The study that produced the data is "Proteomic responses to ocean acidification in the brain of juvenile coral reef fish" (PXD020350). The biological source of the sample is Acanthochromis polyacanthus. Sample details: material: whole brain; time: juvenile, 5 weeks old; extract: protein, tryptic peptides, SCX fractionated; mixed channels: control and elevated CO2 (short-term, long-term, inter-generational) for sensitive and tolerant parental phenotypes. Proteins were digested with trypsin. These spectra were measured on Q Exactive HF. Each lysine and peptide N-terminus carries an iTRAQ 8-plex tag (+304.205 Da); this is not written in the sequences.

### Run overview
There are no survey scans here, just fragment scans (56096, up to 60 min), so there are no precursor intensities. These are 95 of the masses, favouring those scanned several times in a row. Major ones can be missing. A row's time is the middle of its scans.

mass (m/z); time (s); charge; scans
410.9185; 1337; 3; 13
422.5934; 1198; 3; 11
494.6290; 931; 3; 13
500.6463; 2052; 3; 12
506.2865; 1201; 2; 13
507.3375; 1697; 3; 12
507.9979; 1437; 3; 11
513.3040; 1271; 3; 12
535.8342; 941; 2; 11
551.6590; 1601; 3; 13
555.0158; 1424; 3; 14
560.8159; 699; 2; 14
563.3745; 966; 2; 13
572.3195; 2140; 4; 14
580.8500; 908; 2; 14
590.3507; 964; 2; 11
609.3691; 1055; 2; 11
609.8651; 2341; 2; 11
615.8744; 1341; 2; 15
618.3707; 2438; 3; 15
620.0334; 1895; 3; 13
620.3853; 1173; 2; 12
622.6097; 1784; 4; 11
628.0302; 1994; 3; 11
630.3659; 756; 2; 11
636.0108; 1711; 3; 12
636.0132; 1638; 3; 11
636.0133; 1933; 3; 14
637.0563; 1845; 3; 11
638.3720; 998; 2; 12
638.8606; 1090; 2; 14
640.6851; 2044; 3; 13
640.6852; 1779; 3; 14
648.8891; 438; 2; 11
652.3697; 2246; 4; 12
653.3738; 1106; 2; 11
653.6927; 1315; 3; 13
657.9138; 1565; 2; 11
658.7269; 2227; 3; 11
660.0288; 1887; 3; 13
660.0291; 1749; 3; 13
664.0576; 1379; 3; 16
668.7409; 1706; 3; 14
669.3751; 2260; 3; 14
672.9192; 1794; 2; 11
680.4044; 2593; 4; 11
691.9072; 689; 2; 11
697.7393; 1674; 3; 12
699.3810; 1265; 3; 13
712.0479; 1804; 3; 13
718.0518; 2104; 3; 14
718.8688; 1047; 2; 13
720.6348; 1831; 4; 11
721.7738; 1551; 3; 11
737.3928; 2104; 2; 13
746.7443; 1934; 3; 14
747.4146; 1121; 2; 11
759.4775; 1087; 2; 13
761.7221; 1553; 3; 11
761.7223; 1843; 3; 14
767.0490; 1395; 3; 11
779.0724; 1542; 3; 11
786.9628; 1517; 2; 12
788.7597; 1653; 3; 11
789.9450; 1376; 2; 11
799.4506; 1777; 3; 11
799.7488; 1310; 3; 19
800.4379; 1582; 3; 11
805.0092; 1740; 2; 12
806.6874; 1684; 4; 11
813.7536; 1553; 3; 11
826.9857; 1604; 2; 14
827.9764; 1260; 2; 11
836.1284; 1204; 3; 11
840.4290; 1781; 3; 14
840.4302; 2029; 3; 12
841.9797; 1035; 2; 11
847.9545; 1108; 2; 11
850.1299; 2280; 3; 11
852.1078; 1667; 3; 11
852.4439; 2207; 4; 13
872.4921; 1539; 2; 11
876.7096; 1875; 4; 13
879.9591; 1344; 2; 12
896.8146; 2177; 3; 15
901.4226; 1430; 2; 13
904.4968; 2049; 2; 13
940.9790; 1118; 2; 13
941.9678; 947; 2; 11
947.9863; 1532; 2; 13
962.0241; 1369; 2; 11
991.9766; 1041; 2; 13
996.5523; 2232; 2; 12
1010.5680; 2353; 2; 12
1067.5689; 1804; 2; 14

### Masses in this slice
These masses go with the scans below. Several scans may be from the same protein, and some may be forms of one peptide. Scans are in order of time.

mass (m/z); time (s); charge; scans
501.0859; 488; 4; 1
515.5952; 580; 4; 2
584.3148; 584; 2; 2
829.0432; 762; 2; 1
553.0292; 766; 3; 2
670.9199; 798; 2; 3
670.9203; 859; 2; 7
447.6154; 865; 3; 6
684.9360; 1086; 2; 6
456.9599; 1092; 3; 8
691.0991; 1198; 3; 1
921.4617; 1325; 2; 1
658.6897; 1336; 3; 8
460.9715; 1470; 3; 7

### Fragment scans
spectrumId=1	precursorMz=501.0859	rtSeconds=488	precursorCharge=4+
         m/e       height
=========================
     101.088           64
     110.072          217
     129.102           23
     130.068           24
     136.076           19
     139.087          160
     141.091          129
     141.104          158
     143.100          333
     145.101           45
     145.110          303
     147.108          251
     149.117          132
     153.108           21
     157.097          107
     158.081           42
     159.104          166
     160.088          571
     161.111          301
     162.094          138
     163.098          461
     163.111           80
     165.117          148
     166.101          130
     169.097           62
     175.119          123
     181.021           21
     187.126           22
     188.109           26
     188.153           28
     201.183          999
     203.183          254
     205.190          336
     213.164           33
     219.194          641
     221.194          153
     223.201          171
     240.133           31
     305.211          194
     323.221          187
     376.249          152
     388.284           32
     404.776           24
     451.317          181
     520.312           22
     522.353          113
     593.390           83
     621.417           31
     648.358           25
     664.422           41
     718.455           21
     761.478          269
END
Candidate sequences:
  AKKPAAAK (0.90)
From: H15 domain-containing protein (A0A3Q1EXB5)
Ion assignments:
  761.478 y5
  305.211 intact tag
  451.317 y1
  376.249 b1
  522.353 y2
  593.390 y3
  664.422 y4
  404.776 b2^2

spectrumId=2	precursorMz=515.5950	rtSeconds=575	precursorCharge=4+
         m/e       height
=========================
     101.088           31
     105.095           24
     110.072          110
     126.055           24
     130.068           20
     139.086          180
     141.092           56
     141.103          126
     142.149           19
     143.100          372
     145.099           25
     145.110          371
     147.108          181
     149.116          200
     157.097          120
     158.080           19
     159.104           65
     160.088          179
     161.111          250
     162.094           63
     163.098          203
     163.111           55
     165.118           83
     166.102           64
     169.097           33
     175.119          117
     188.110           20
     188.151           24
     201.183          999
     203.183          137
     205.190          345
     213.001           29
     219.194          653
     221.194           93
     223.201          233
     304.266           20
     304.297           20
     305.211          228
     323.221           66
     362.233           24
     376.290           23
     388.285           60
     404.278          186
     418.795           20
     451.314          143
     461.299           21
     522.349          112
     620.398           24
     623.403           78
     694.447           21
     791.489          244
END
Candidate sequences:
  VKKPATAK (0.90)
From: H15 domain-containing protein (A0A3Q1EXB5)
Ion assignments:
  791.489 y5
  305.211 intact tag
  404.278 b1
  451.314 y1
  522.349 y2
  623.403 y3
  376.290 a1
  694.447 y4
  418.795 b2^2

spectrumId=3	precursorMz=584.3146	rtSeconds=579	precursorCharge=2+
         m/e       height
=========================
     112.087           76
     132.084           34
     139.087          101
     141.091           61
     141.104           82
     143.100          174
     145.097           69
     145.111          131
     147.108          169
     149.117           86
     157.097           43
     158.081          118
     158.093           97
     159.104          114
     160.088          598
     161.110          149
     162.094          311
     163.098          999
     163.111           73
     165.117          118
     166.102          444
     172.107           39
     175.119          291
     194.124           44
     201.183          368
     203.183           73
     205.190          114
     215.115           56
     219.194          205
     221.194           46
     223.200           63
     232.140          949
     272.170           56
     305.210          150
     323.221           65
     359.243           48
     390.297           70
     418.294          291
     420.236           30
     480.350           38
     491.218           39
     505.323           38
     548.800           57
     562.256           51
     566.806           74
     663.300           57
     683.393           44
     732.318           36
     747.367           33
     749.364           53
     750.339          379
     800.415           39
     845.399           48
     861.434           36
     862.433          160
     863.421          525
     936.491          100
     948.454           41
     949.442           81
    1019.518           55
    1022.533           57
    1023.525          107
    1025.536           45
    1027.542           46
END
Candidate sequences:
  ISTASGDGR (0.99)
From: Guanine nucleotide-binding protein G(s) subunit alpha (A0A3Q1GHJ8)
Ion assignments:
  232.140 y2
  750.339 y8
  418.294 b1
  175.119 y1
  305.210 intact tag
  936.491 b7
  158.093 y1-NH3
  112.087 immonium R-NH3
  390.297 a1
  663.300 y7
  215.115 y2-NH3
  562.256 y6
  491.218 y5
  505.323 b2
  732.318 y8-H2O

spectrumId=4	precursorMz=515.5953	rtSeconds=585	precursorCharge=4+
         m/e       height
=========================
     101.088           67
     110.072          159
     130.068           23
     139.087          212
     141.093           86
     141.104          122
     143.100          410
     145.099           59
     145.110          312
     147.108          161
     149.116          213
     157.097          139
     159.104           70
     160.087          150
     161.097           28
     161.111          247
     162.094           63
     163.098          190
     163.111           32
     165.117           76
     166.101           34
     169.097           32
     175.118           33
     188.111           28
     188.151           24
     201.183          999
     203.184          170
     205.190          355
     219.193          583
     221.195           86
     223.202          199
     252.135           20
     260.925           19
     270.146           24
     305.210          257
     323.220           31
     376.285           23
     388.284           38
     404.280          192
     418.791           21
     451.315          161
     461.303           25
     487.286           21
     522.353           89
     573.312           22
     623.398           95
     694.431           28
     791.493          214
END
Same precursor as scan 2 and at about the same time. Recurring here: scan 2's b1, b2^2, y1, y2, y3, y4 and y5.
Candidate sequences:
  VKKPATAK (0.90)
From: H15 domain-containing protein (A0A3Q1EXB5)
Ion assignments:
  305.210 intact tag
  791.493 y5
  404.280 b1
  451.315 y1
  623.398 y3
  522.353 y2
  694.431 y4
  376.285 a1
  418.791 b2^2

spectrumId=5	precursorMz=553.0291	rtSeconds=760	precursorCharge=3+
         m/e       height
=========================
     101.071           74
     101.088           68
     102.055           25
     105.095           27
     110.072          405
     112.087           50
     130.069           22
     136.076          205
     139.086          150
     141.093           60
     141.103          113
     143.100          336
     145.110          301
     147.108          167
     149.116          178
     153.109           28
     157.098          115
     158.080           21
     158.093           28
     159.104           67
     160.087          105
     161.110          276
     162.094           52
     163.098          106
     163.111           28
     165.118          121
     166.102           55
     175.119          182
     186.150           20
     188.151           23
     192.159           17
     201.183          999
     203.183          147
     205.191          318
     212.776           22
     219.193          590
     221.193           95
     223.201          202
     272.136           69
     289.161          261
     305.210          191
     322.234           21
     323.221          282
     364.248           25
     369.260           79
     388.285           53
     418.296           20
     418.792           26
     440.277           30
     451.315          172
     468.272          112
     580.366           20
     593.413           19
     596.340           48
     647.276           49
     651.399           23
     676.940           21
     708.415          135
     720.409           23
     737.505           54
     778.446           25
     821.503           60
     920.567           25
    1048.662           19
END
Candidate sequences:
  KVLGAEK (0.90)
From: H15 domain-containing protein (A0A3Q1EXB5)
Ion assignments:
  305.210 intact tag
  451.315 y1
  708.415 y4
  369.260 b1^2
  821.503 y5
  737.505 b1
  418.792 b2^2
  102.055 immonium E
  920.567 y6
  651.399 y3
  580.366 y2

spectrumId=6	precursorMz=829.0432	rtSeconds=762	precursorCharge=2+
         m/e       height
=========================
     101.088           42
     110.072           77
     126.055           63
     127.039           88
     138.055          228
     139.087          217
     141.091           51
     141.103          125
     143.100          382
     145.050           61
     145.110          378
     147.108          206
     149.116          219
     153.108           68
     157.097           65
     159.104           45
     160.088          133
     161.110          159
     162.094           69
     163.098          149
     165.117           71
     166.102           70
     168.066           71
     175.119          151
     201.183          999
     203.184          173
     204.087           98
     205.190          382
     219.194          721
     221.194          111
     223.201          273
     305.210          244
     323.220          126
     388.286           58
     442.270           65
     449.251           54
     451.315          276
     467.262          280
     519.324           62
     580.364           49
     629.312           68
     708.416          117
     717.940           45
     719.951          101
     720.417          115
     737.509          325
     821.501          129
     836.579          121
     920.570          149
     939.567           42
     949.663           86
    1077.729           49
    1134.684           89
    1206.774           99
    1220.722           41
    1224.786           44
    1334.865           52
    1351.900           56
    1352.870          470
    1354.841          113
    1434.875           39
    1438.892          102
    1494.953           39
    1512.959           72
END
Same neutral mass as scan 5, in a different charge state and at about the same time. The peaks in common include that scan's b1, y1, y2, y4, y5 and y6.
Candidate sequences:
  KVLGAEK (0.90)
From: H15 domain-containing protein (A0A3Q1EXB5)
Ion assignments:
  737.509 b1
  451.315 y1
  305.210 intact tag
  920.570 y6
  821.501 y5
  836.579 b2
  708.416 y4
  1206.774 b6
  949.663 b3
  580.364 y2
  1077.729 b5

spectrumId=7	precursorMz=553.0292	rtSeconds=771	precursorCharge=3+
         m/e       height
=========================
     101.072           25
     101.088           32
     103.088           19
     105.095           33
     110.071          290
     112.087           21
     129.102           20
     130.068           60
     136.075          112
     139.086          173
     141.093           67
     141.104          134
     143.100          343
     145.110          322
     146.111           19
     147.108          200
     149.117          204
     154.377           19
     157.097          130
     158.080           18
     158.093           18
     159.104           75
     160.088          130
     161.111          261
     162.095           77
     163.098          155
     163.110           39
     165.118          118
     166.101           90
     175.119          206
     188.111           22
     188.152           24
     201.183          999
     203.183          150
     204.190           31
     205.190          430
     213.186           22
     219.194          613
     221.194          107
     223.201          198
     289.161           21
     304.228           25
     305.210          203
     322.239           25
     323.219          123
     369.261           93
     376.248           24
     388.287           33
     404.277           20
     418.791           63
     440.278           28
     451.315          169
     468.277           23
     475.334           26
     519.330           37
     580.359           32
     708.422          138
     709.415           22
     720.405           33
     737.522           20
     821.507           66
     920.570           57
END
Same precursor as scan 5 and at about the same time. The peaks in common include that scan's b1, b1^2, b2^2, y1, y2, y4, y5 and y6.
Candidate sequences:
  KVLGAEK (0.90)
From: H15 domain-containing protein (A0A3Q1EXB5)
Ion assignments:
  305.210 intact tag
  451.315 y1
  708.422 y4
  369.261 b1^2
  821.507 y5
  418.791 b2^2
  920.570 y6
  580.359 y2
  475.334 b3^2
  737.522 b1

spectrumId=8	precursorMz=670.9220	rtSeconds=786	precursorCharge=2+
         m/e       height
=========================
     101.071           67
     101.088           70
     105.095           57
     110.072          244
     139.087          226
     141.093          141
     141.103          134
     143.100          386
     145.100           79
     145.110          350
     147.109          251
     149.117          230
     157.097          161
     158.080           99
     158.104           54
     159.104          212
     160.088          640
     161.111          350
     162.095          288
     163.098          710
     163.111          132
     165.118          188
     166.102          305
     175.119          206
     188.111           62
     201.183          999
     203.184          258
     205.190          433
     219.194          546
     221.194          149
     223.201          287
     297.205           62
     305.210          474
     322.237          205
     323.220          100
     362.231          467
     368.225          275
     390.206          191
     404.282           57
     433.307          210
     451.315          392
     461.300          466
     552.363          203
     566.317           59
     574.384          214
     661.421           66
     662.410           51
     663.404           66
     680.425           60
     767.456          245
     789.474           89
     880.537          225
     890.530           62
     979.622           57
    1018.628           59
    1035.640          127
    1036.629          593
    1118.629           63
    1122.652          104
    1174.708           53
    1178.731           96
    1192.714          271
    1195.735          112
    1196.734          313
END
Candidate sequences:
  GVLSQTK (0.99)
From: H15 domain-containing protein (A0A3Q1EXB5)
Ion assignments:
  305.210 intact tag
  362.231 b1
  461.300 b2
  451.315 y1
  767.456 y4
  880.537 y5
  574.384 b3
  433.307 a2
  552.363 y2
  789.474 b5
  101.071 immonium Q
  661.421 b4
  663.404 y3-NH3
  890.530 b6
  680.425 y3
  662.410 p-NH3^2

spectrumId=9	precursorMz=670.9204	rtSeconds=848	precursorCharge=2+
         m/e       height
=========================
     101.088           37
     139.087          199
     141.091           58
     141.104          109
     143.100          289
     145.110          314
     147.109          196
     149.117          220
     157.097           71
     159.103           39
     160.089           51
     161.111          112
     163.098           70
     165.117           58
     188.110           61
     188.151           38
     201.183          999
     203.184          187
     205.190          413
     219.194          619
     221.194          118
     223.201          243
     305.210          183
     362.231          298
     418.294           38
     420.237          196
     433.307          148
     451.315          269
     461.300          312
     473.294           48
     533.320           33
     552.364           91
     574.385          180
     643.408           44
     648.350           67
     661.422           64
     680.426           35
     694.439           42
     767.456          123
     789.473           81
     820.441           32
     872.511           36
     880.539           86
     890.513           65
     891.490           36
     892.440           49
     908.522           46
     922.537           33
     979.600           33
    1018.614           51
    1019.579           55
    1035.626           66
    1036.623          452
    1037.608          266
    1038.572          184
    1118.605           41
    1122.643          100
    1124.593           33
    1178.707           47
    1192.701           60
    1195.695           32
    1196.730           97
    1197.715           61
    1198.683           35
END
The same precursor as scan 8. Recurring here: scan 8's b4, b5, b6, y1, y2, y3, y4 and y5.
Candidate sequences:
  GVLSQTK (0.99)
From: H15 domain-containing protein (A0A3Q1EXB5)
Ion assignments:
  461.300 b2
  362.231 b1
  451.315 y1
  305.210 intact tag
  574.385 b3
  433.307 a2
  767.456 y4
  552.364 y2
  880.539 y5
  789.473 b5
  890.513 b6
  661.422 b4
  643.408 b4-H2O
  872.511 b6-H2O
  680.426 y3
  979.600 y6

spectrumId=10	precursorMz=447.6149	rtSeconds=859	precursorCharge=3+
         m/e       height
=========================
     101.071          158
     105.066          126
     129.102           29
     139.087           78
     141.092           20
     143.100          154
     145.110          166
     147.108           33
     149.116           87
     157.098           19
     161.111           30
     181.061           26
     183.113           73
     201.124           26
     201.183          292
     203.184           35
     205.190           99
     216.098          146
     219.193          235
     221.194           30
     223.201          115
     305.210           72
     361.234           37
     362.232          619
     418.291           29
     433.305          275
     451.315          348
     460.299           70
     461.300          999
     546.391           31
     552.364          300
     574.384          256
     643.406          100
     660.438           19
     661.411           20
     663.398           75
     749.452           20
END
Same neutral mass as scan 9, in a different charge state and at about the same time. The peaks in common include that scan's b1, b2, b3, b4, y1 and y2.
Candidate sequences:
  GVLSQTK (0.99)
From: H15 domain-containing protein (A0A3Q1EXB5)
Ion assignments:
  461.300 b2
  362.232 b1
  451.315 y1
  552.364 y2
  433.305 a2
  574.384 b3
  101.071 immonium Q
  216.098 int(SQ)
  643.406 b4-H2O
  663.398 y3-NH3
  183.113 int(LS-H2O)
  305.210 intact tag
  546.391 a3
  201.124 int(LS)
  661.411 b4

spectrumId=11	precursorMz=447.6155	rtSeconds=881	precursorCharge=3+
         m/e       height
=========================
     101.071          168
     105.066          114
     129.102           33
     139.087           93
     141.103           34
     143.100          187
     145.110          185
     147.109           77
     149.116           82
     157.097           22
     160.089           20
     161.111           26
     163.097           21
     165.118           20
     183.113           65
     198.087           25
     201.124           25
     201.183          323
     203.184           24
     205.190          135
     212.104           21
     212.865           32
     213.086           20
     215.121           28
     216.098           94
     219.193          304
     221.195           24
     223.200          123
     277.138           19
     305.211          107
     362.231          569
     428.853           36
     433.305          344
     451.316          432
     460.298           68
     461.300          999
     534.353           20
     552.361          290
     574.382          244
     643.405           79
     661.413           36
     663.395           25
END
Same neutral mass as scan 9, at another charge. Shared peaks include scan 9's b1, b2, b3, b4, y1 and y2.
Candidate sequences:
  GVLSQTK (0.99)
From: H15 domain-containing protein (A0A3Q1EXB5)
Ion assignments:
  461.300 b2
  362.231 b1
  451.316 y1
  433.305 a2
  552.361 y2
  574.382 b3
  101.071 immonium Q
  305.211 intact tag
  216.098 int(SQ)
  643.405 b4-H2O
  183.113 int(LS-H2O)
  661.413 b4
  198.087 int(SQ-H2O)
  201.124 int(LS)
  663.395 y3-NH3
  534.353 y2-H2O

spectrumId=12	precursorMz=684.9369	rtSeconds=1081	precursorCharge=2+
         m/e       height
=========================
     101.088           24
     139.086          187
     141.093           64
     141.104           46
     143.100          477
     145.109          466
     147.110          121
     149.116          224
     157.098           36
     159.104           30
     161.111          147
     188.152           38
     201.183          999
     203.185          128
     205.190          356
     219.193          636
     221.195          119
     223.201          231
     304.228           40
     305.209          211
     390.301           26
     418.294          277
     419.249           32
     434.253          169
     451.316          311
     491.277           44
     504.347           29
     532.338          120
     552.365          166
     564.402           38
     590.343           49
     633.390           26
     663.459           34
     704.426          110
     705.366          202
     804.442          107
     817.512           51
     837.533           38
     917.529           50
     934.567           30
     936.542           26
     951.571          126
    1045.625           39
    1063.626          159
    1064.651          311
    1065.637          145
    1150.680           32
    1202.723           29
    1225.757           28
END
Candidate sequences:
  INTAITK (0.95)
From: H15 domain-containing protein (A0A3Q1EXB5)
Ion assignments:
  451.316 y1
  418.294 b1
  552.365 y2
  951.571 y6
  532.338 b2
  704.426 b4
  817.512 b5
  837.533 y5
  934.567 y6-NH3
  504.347 a2
  633.390 b3
  390.301 a1

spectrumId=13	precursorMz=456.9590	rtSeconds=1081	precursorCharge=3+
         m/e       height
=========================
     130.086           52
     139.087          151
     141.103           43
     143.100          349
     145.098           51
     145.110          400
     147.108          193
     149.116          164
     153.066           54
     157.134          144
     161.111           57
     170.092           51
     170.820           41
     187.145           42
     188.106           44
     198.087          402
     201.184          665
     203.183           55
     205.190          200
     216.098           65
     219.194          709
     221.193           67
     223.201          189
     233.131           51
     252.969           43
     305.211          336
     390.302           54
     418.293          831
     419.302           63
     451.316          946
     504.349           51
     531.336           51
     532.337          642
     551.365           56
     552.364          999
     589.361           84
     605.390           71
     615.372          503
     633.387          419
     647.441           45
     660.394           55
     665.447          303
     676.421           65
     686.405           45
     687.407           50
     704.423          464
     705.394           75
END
The same neutral mass as scan 12, in a different charge state and at about the same time. Recurring here: that scan's b1, b2, b3, b4, y1 and y2.
Candidate sequences:
  INTAITK (0.95)
From: H15 domain-containing protein (A0A3Q1EXB5)
Ion assignments:
  552.364 y2
  451.316 y1
  418.293 b1
  532.337 b2
  615.372 b3-H2O
  704.423 b4
  633.387 b3
  198.087 int(NT-H2O)
  305.211 intact tag
  665.447 y3
  605.390 a3
  216.098 int(NT)
  390.302 a1
  686.405 b4-H2O
  647.441 y3-H2O

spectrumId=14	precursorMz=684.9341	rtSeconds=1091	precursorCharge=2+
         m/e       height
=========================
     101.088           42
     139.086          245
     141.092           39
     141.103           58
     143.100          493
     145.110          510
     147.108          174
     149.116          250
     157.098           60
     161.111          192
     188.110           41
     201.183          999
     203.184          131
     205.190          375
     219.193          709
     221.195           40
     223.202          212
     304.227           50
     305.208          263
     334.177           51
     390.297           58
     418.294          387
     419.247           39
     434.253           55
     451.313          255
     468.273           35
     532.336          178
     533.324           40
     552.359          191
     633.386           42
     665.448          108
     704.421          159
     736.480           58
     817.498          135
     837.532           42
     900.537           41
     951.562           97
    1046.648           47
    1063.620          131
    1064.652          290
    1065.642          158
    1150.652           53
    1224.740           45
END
Same neutral mass as scan 13, at another charge and at about the same time. The peaks in common include that scan's b1, b2, b3, b4, y1, y2 and y3.
Candidate sequences:
  INTAITK (0.95)
From: H15 domain-containing protein (A0A3Q1EXB5)
Ion assignments:
  418.294 b1
  305.208 intact tag
  451.313 y1
  552.359 y2
  532.336 b2
  704.421 b4
  817.498 b5
  665.448 y3
  951.562 y6
  390.297 a1
  736.480 y4
  633.386 b3
  837.532 y5
  900.537 b6-H2O

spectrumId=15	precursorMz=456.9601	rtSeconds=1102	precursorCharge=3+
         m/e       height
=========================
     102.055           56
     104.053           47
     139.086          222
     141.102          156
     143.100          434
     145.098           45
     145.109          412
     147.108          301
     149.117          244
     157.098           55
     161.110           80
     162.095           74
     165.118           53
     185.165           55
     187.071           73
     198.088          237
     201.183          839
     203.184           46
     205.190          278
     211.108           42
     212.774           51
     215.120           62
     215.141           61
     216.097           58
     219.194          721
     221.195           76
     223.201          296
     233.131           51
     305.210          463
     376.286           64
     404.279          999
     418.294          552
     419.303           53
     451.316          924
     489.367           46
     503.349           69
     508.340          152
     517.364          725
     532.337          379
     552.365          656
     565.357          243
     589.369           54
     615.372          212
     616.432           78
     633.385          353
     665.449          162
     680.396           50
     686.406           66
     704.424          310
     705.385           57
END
The same neutral mass as scan 12, in a different charge state and at about the same time. Shared peaks include scan 12's b1, b2, b3, b4, y1 and y2.
Candidate sequences:
  INTAITK (0.95)
From: H15 domain-containing protein (A0A3Q1EXB5)
Ion assignments:
  451.316 y1
  552.365 y2
  418.294 b1
  305.210 intact tag
  532.337 b2
  633.385 b3
  704.424 b4
  615.372 b3-H2O
  665.449 y3
  686.406 b4-H2O

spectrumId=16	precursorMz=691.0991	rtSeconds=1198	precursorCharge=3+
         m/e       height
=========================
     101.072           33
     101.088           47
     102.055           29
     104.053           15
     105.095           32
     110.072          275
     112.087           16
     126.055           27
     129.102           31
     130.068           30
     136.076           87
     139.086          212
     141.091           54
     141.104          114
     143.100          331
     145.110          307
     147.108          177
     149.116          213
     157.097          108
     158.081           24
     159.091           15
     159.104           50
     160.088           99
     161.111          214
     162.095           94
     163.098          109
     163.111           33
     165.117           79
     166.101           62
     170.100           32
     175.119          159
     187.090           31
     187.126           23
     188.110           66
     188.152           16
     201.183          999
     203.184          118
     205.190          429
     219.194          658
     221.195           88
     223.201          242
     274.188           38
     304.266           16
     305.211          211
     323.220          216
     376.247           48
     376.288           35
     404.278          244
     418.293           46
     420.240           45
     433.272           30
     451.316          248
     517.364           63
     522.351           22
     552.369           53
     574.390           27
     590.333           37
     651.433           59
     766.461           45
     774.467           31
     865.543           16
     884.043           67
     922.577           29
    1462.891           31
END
Candidate sequences:
  VLGAEKVDVTK (0.90)
From: H15 domain-containing protein (A0A3Q1EXB5)
Ion assignments:
  451.316 y1
  404.278 b1
  305.211 intact tag
  517.364 b2
  651.433 y3
  552.369 y2
  766.461 y4
  376.288 a1
  774.467 b5
  433.272 y5^2
  102.055 immonium E
  574.390 b3
  865.543 y5

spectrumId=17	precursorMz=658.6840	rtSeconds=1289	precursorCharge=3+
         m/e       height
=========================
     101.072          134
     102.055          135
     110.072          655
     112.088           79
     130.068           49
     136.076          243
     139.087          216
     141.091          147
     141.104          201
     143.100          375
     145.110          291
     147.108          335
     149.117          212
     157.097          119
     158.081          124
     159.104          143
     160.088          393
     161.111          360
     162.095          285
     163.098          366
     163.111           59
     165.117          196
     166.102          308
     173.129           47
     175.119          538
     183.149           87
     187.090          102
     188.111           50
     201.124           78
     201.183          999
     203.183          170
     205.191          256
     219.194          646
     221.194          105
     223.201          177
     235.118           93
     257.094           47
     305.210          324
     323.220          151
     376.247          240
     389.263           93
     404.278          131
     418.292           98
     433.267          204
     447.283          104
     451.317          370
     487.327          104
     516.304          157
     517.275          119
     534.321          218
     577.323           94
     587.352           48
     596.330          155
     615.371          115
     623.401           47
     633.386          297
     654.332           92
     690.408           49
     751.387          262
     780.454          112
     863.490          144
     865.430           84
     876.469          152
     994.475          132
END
Candidate sequences:
  AASVFTVENPHNIDR (0.99)
From: Gamma-aminobutyric acid receptor subunit pi (A0A3Q1GWN2)
Ion assignments:
  110.072 immonium H
  175.119 y1
  633.386 b4
  751.387 y6
  376.247 b1
  534.321 b3
  516.304 b3-H2O
  863.490 b6-H2O
  102.055 immonium E
  994.475 y8
  517.275 y4
  615.371 b4-H2O
  780.454 b5
  447.283 b2
  654.332 y5
  865.430 y7
  112.088 immonium R-NH3

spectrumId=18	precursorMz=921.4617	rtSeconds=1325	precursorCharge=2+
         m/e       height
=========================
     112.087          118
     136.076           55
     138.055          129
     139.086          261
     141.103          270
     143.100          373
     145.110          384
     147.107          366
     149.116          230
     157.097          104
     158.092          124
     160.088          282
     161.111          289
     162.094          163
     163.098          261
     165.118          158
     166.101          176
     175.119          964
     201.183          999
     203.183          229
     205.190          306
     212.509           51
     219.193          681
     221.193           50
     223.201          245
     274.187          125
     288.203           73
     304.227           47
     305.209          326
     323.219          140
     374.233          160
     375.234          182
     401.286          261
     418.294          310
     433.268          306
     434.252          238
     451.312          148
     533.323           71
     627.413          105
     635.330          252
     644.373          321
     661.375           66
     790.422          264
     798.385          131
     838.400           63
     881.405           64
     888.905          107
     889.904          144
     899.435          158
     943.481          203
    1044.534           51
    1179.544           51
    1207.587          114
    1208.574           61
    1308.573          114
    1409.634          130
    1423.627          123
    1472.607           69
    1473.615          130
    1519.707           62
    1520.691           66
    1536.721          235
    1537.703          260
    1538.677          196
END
Candidate sequences:
  QSDYTPSDQDLLR (0.99)
From: Guanine nucleotide-binding protein G(s) subunit alpha (A0A3Q1GHJ8)
Ion assignments:
  175.119 y1
  305.209 intact tag
  644.373 y5
  433.268 b1
  401.286 y3
  1537.703 b11-NH3
  635.330 b3
  1536.721 b11-H2O
  943.481 y8
  899.435 b5
  798.385 b4
  1409.634 y12
  158.092 y1-NH3
  1423.627 b10-H2O
  112.087 immonium R-NH3
  1207.587 y10
  288.203 y2
  136.076 immonium Y
  1044.534 y9

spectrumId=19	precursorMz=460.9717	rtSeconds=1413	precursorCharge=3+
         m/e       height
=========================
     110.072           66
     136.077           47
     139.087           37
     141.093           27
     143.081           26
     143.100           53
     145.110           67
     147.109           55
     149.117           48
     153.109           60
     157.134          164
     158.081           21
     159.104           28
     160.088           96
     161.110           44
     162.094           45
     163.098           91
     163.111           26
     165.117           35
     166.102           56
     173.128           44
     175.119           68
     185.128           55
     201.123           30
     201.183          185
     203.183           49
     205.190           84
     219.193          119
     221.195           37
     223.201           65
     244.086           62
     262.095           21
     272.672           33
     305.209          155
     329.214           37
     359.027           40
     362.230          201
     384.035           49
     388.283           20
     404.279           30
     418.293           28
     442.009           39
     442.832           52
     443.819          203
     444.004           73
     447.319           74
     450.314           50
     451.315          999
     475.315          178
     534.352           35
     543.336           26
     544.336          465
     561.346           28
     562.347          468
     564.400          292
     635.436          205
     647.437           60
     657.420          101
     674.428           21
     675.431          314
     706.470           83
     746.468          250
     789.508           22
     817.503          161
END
Candidate sequences:
  GISLAALK (0.95)
  GISLAAIK (0.05)
From: H15 domain-containing protein (A0A3Q1EXB5)
Ion assignments (first sequence):
  451.315 y1
  562.347 b3
  544.336 b3-H2O
  675.431 b4
  564.400 y2
  746.468 b5
  635.436 y3
  362.230 b1
  475.315 b2
  157.134 int(LA-CO)
  817.503 b6
  305.209 intact tag
  657.420 b4-H2O
  706.470 y4
  447.319 a2
  647.437 a4
  185.128 int(LA)
  173.128 int(IS-CO)
  534.352 a3
  201.123 int(IS)
  143.081 int(AA)
  789.508 a6

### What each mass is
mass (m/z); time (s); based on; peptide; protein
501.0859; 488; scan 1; AKKPAAAK; H15 domain-containing protein (A0A3Q1EXB5)
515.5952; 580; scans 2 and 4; VKKPATAK; H15 domain-containing protein (A0A3Q1EXB5)
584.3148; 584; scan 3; ISTASGDGR; Guanine nucleotide-binding protein G(s) subunit alpha (A0A3Q1GHJ8)
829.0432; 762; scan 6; KVLGAEK; H15 domain-containing protein (A0A3Q1EXB5)
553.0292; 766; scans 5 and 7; KVLGAEK; H15 domain-containing protein (A0A3Q1EXB5)
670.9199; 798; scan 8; GVLSQTK; H15 domain-containing protein (A0A3Q1EXB5)
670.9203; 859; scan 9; GVLSQTK; H15 domain-containing protein (A0A3Q1EXB5)
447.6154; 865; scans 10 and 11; GVLSQTK; H15 domain-containing protein (A0A3Q1EXB5)
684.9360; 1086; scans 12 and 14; INTAITK; H15 domain-containing protein (A0A3Q1EXB5)
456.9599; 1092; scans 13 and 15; INTAITK; H15 domain-containing protein (A0A3Q1EXB5)
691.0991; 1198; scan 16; VLGAEKVDVTK; H15 domain-containing protein (A0A3Q1EXB5)
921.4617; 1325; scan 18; QSDYTPSDQDLLR; Guanine nucleotide-binding protein G(s) subunit alpha (A0A3Q1GHJ8)
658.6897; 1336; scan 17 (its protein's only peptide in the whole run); AASVFTVENPHNIDR; Gamma-aminobutyric acid receptor subunit pi (A0A3Q1GWN2) (rests on one peptide)
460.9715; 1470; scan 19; GISLAALK; H15 domain-containing protein (A0A3Q1EXB5)

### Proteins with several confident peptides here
- Scans 1, 2, 4, 5, 6, 7, 8, 9, 10, 11, 12, 13, 14, 15, 16 and 19: 7 peptides of H15 domain-containing protein (A0A3Q1EXB5). These scans cover residues 19-38, 43-49, 54-60 and 93-108 of its 124 residues.
- Scans 3 and 18: 2 peptides of Guanine nucleotide-binding protein G(s) subunit alpha (A0A3Q1GHJ8). These scans cover residues 172-184 and 333-341 of its 379 residues.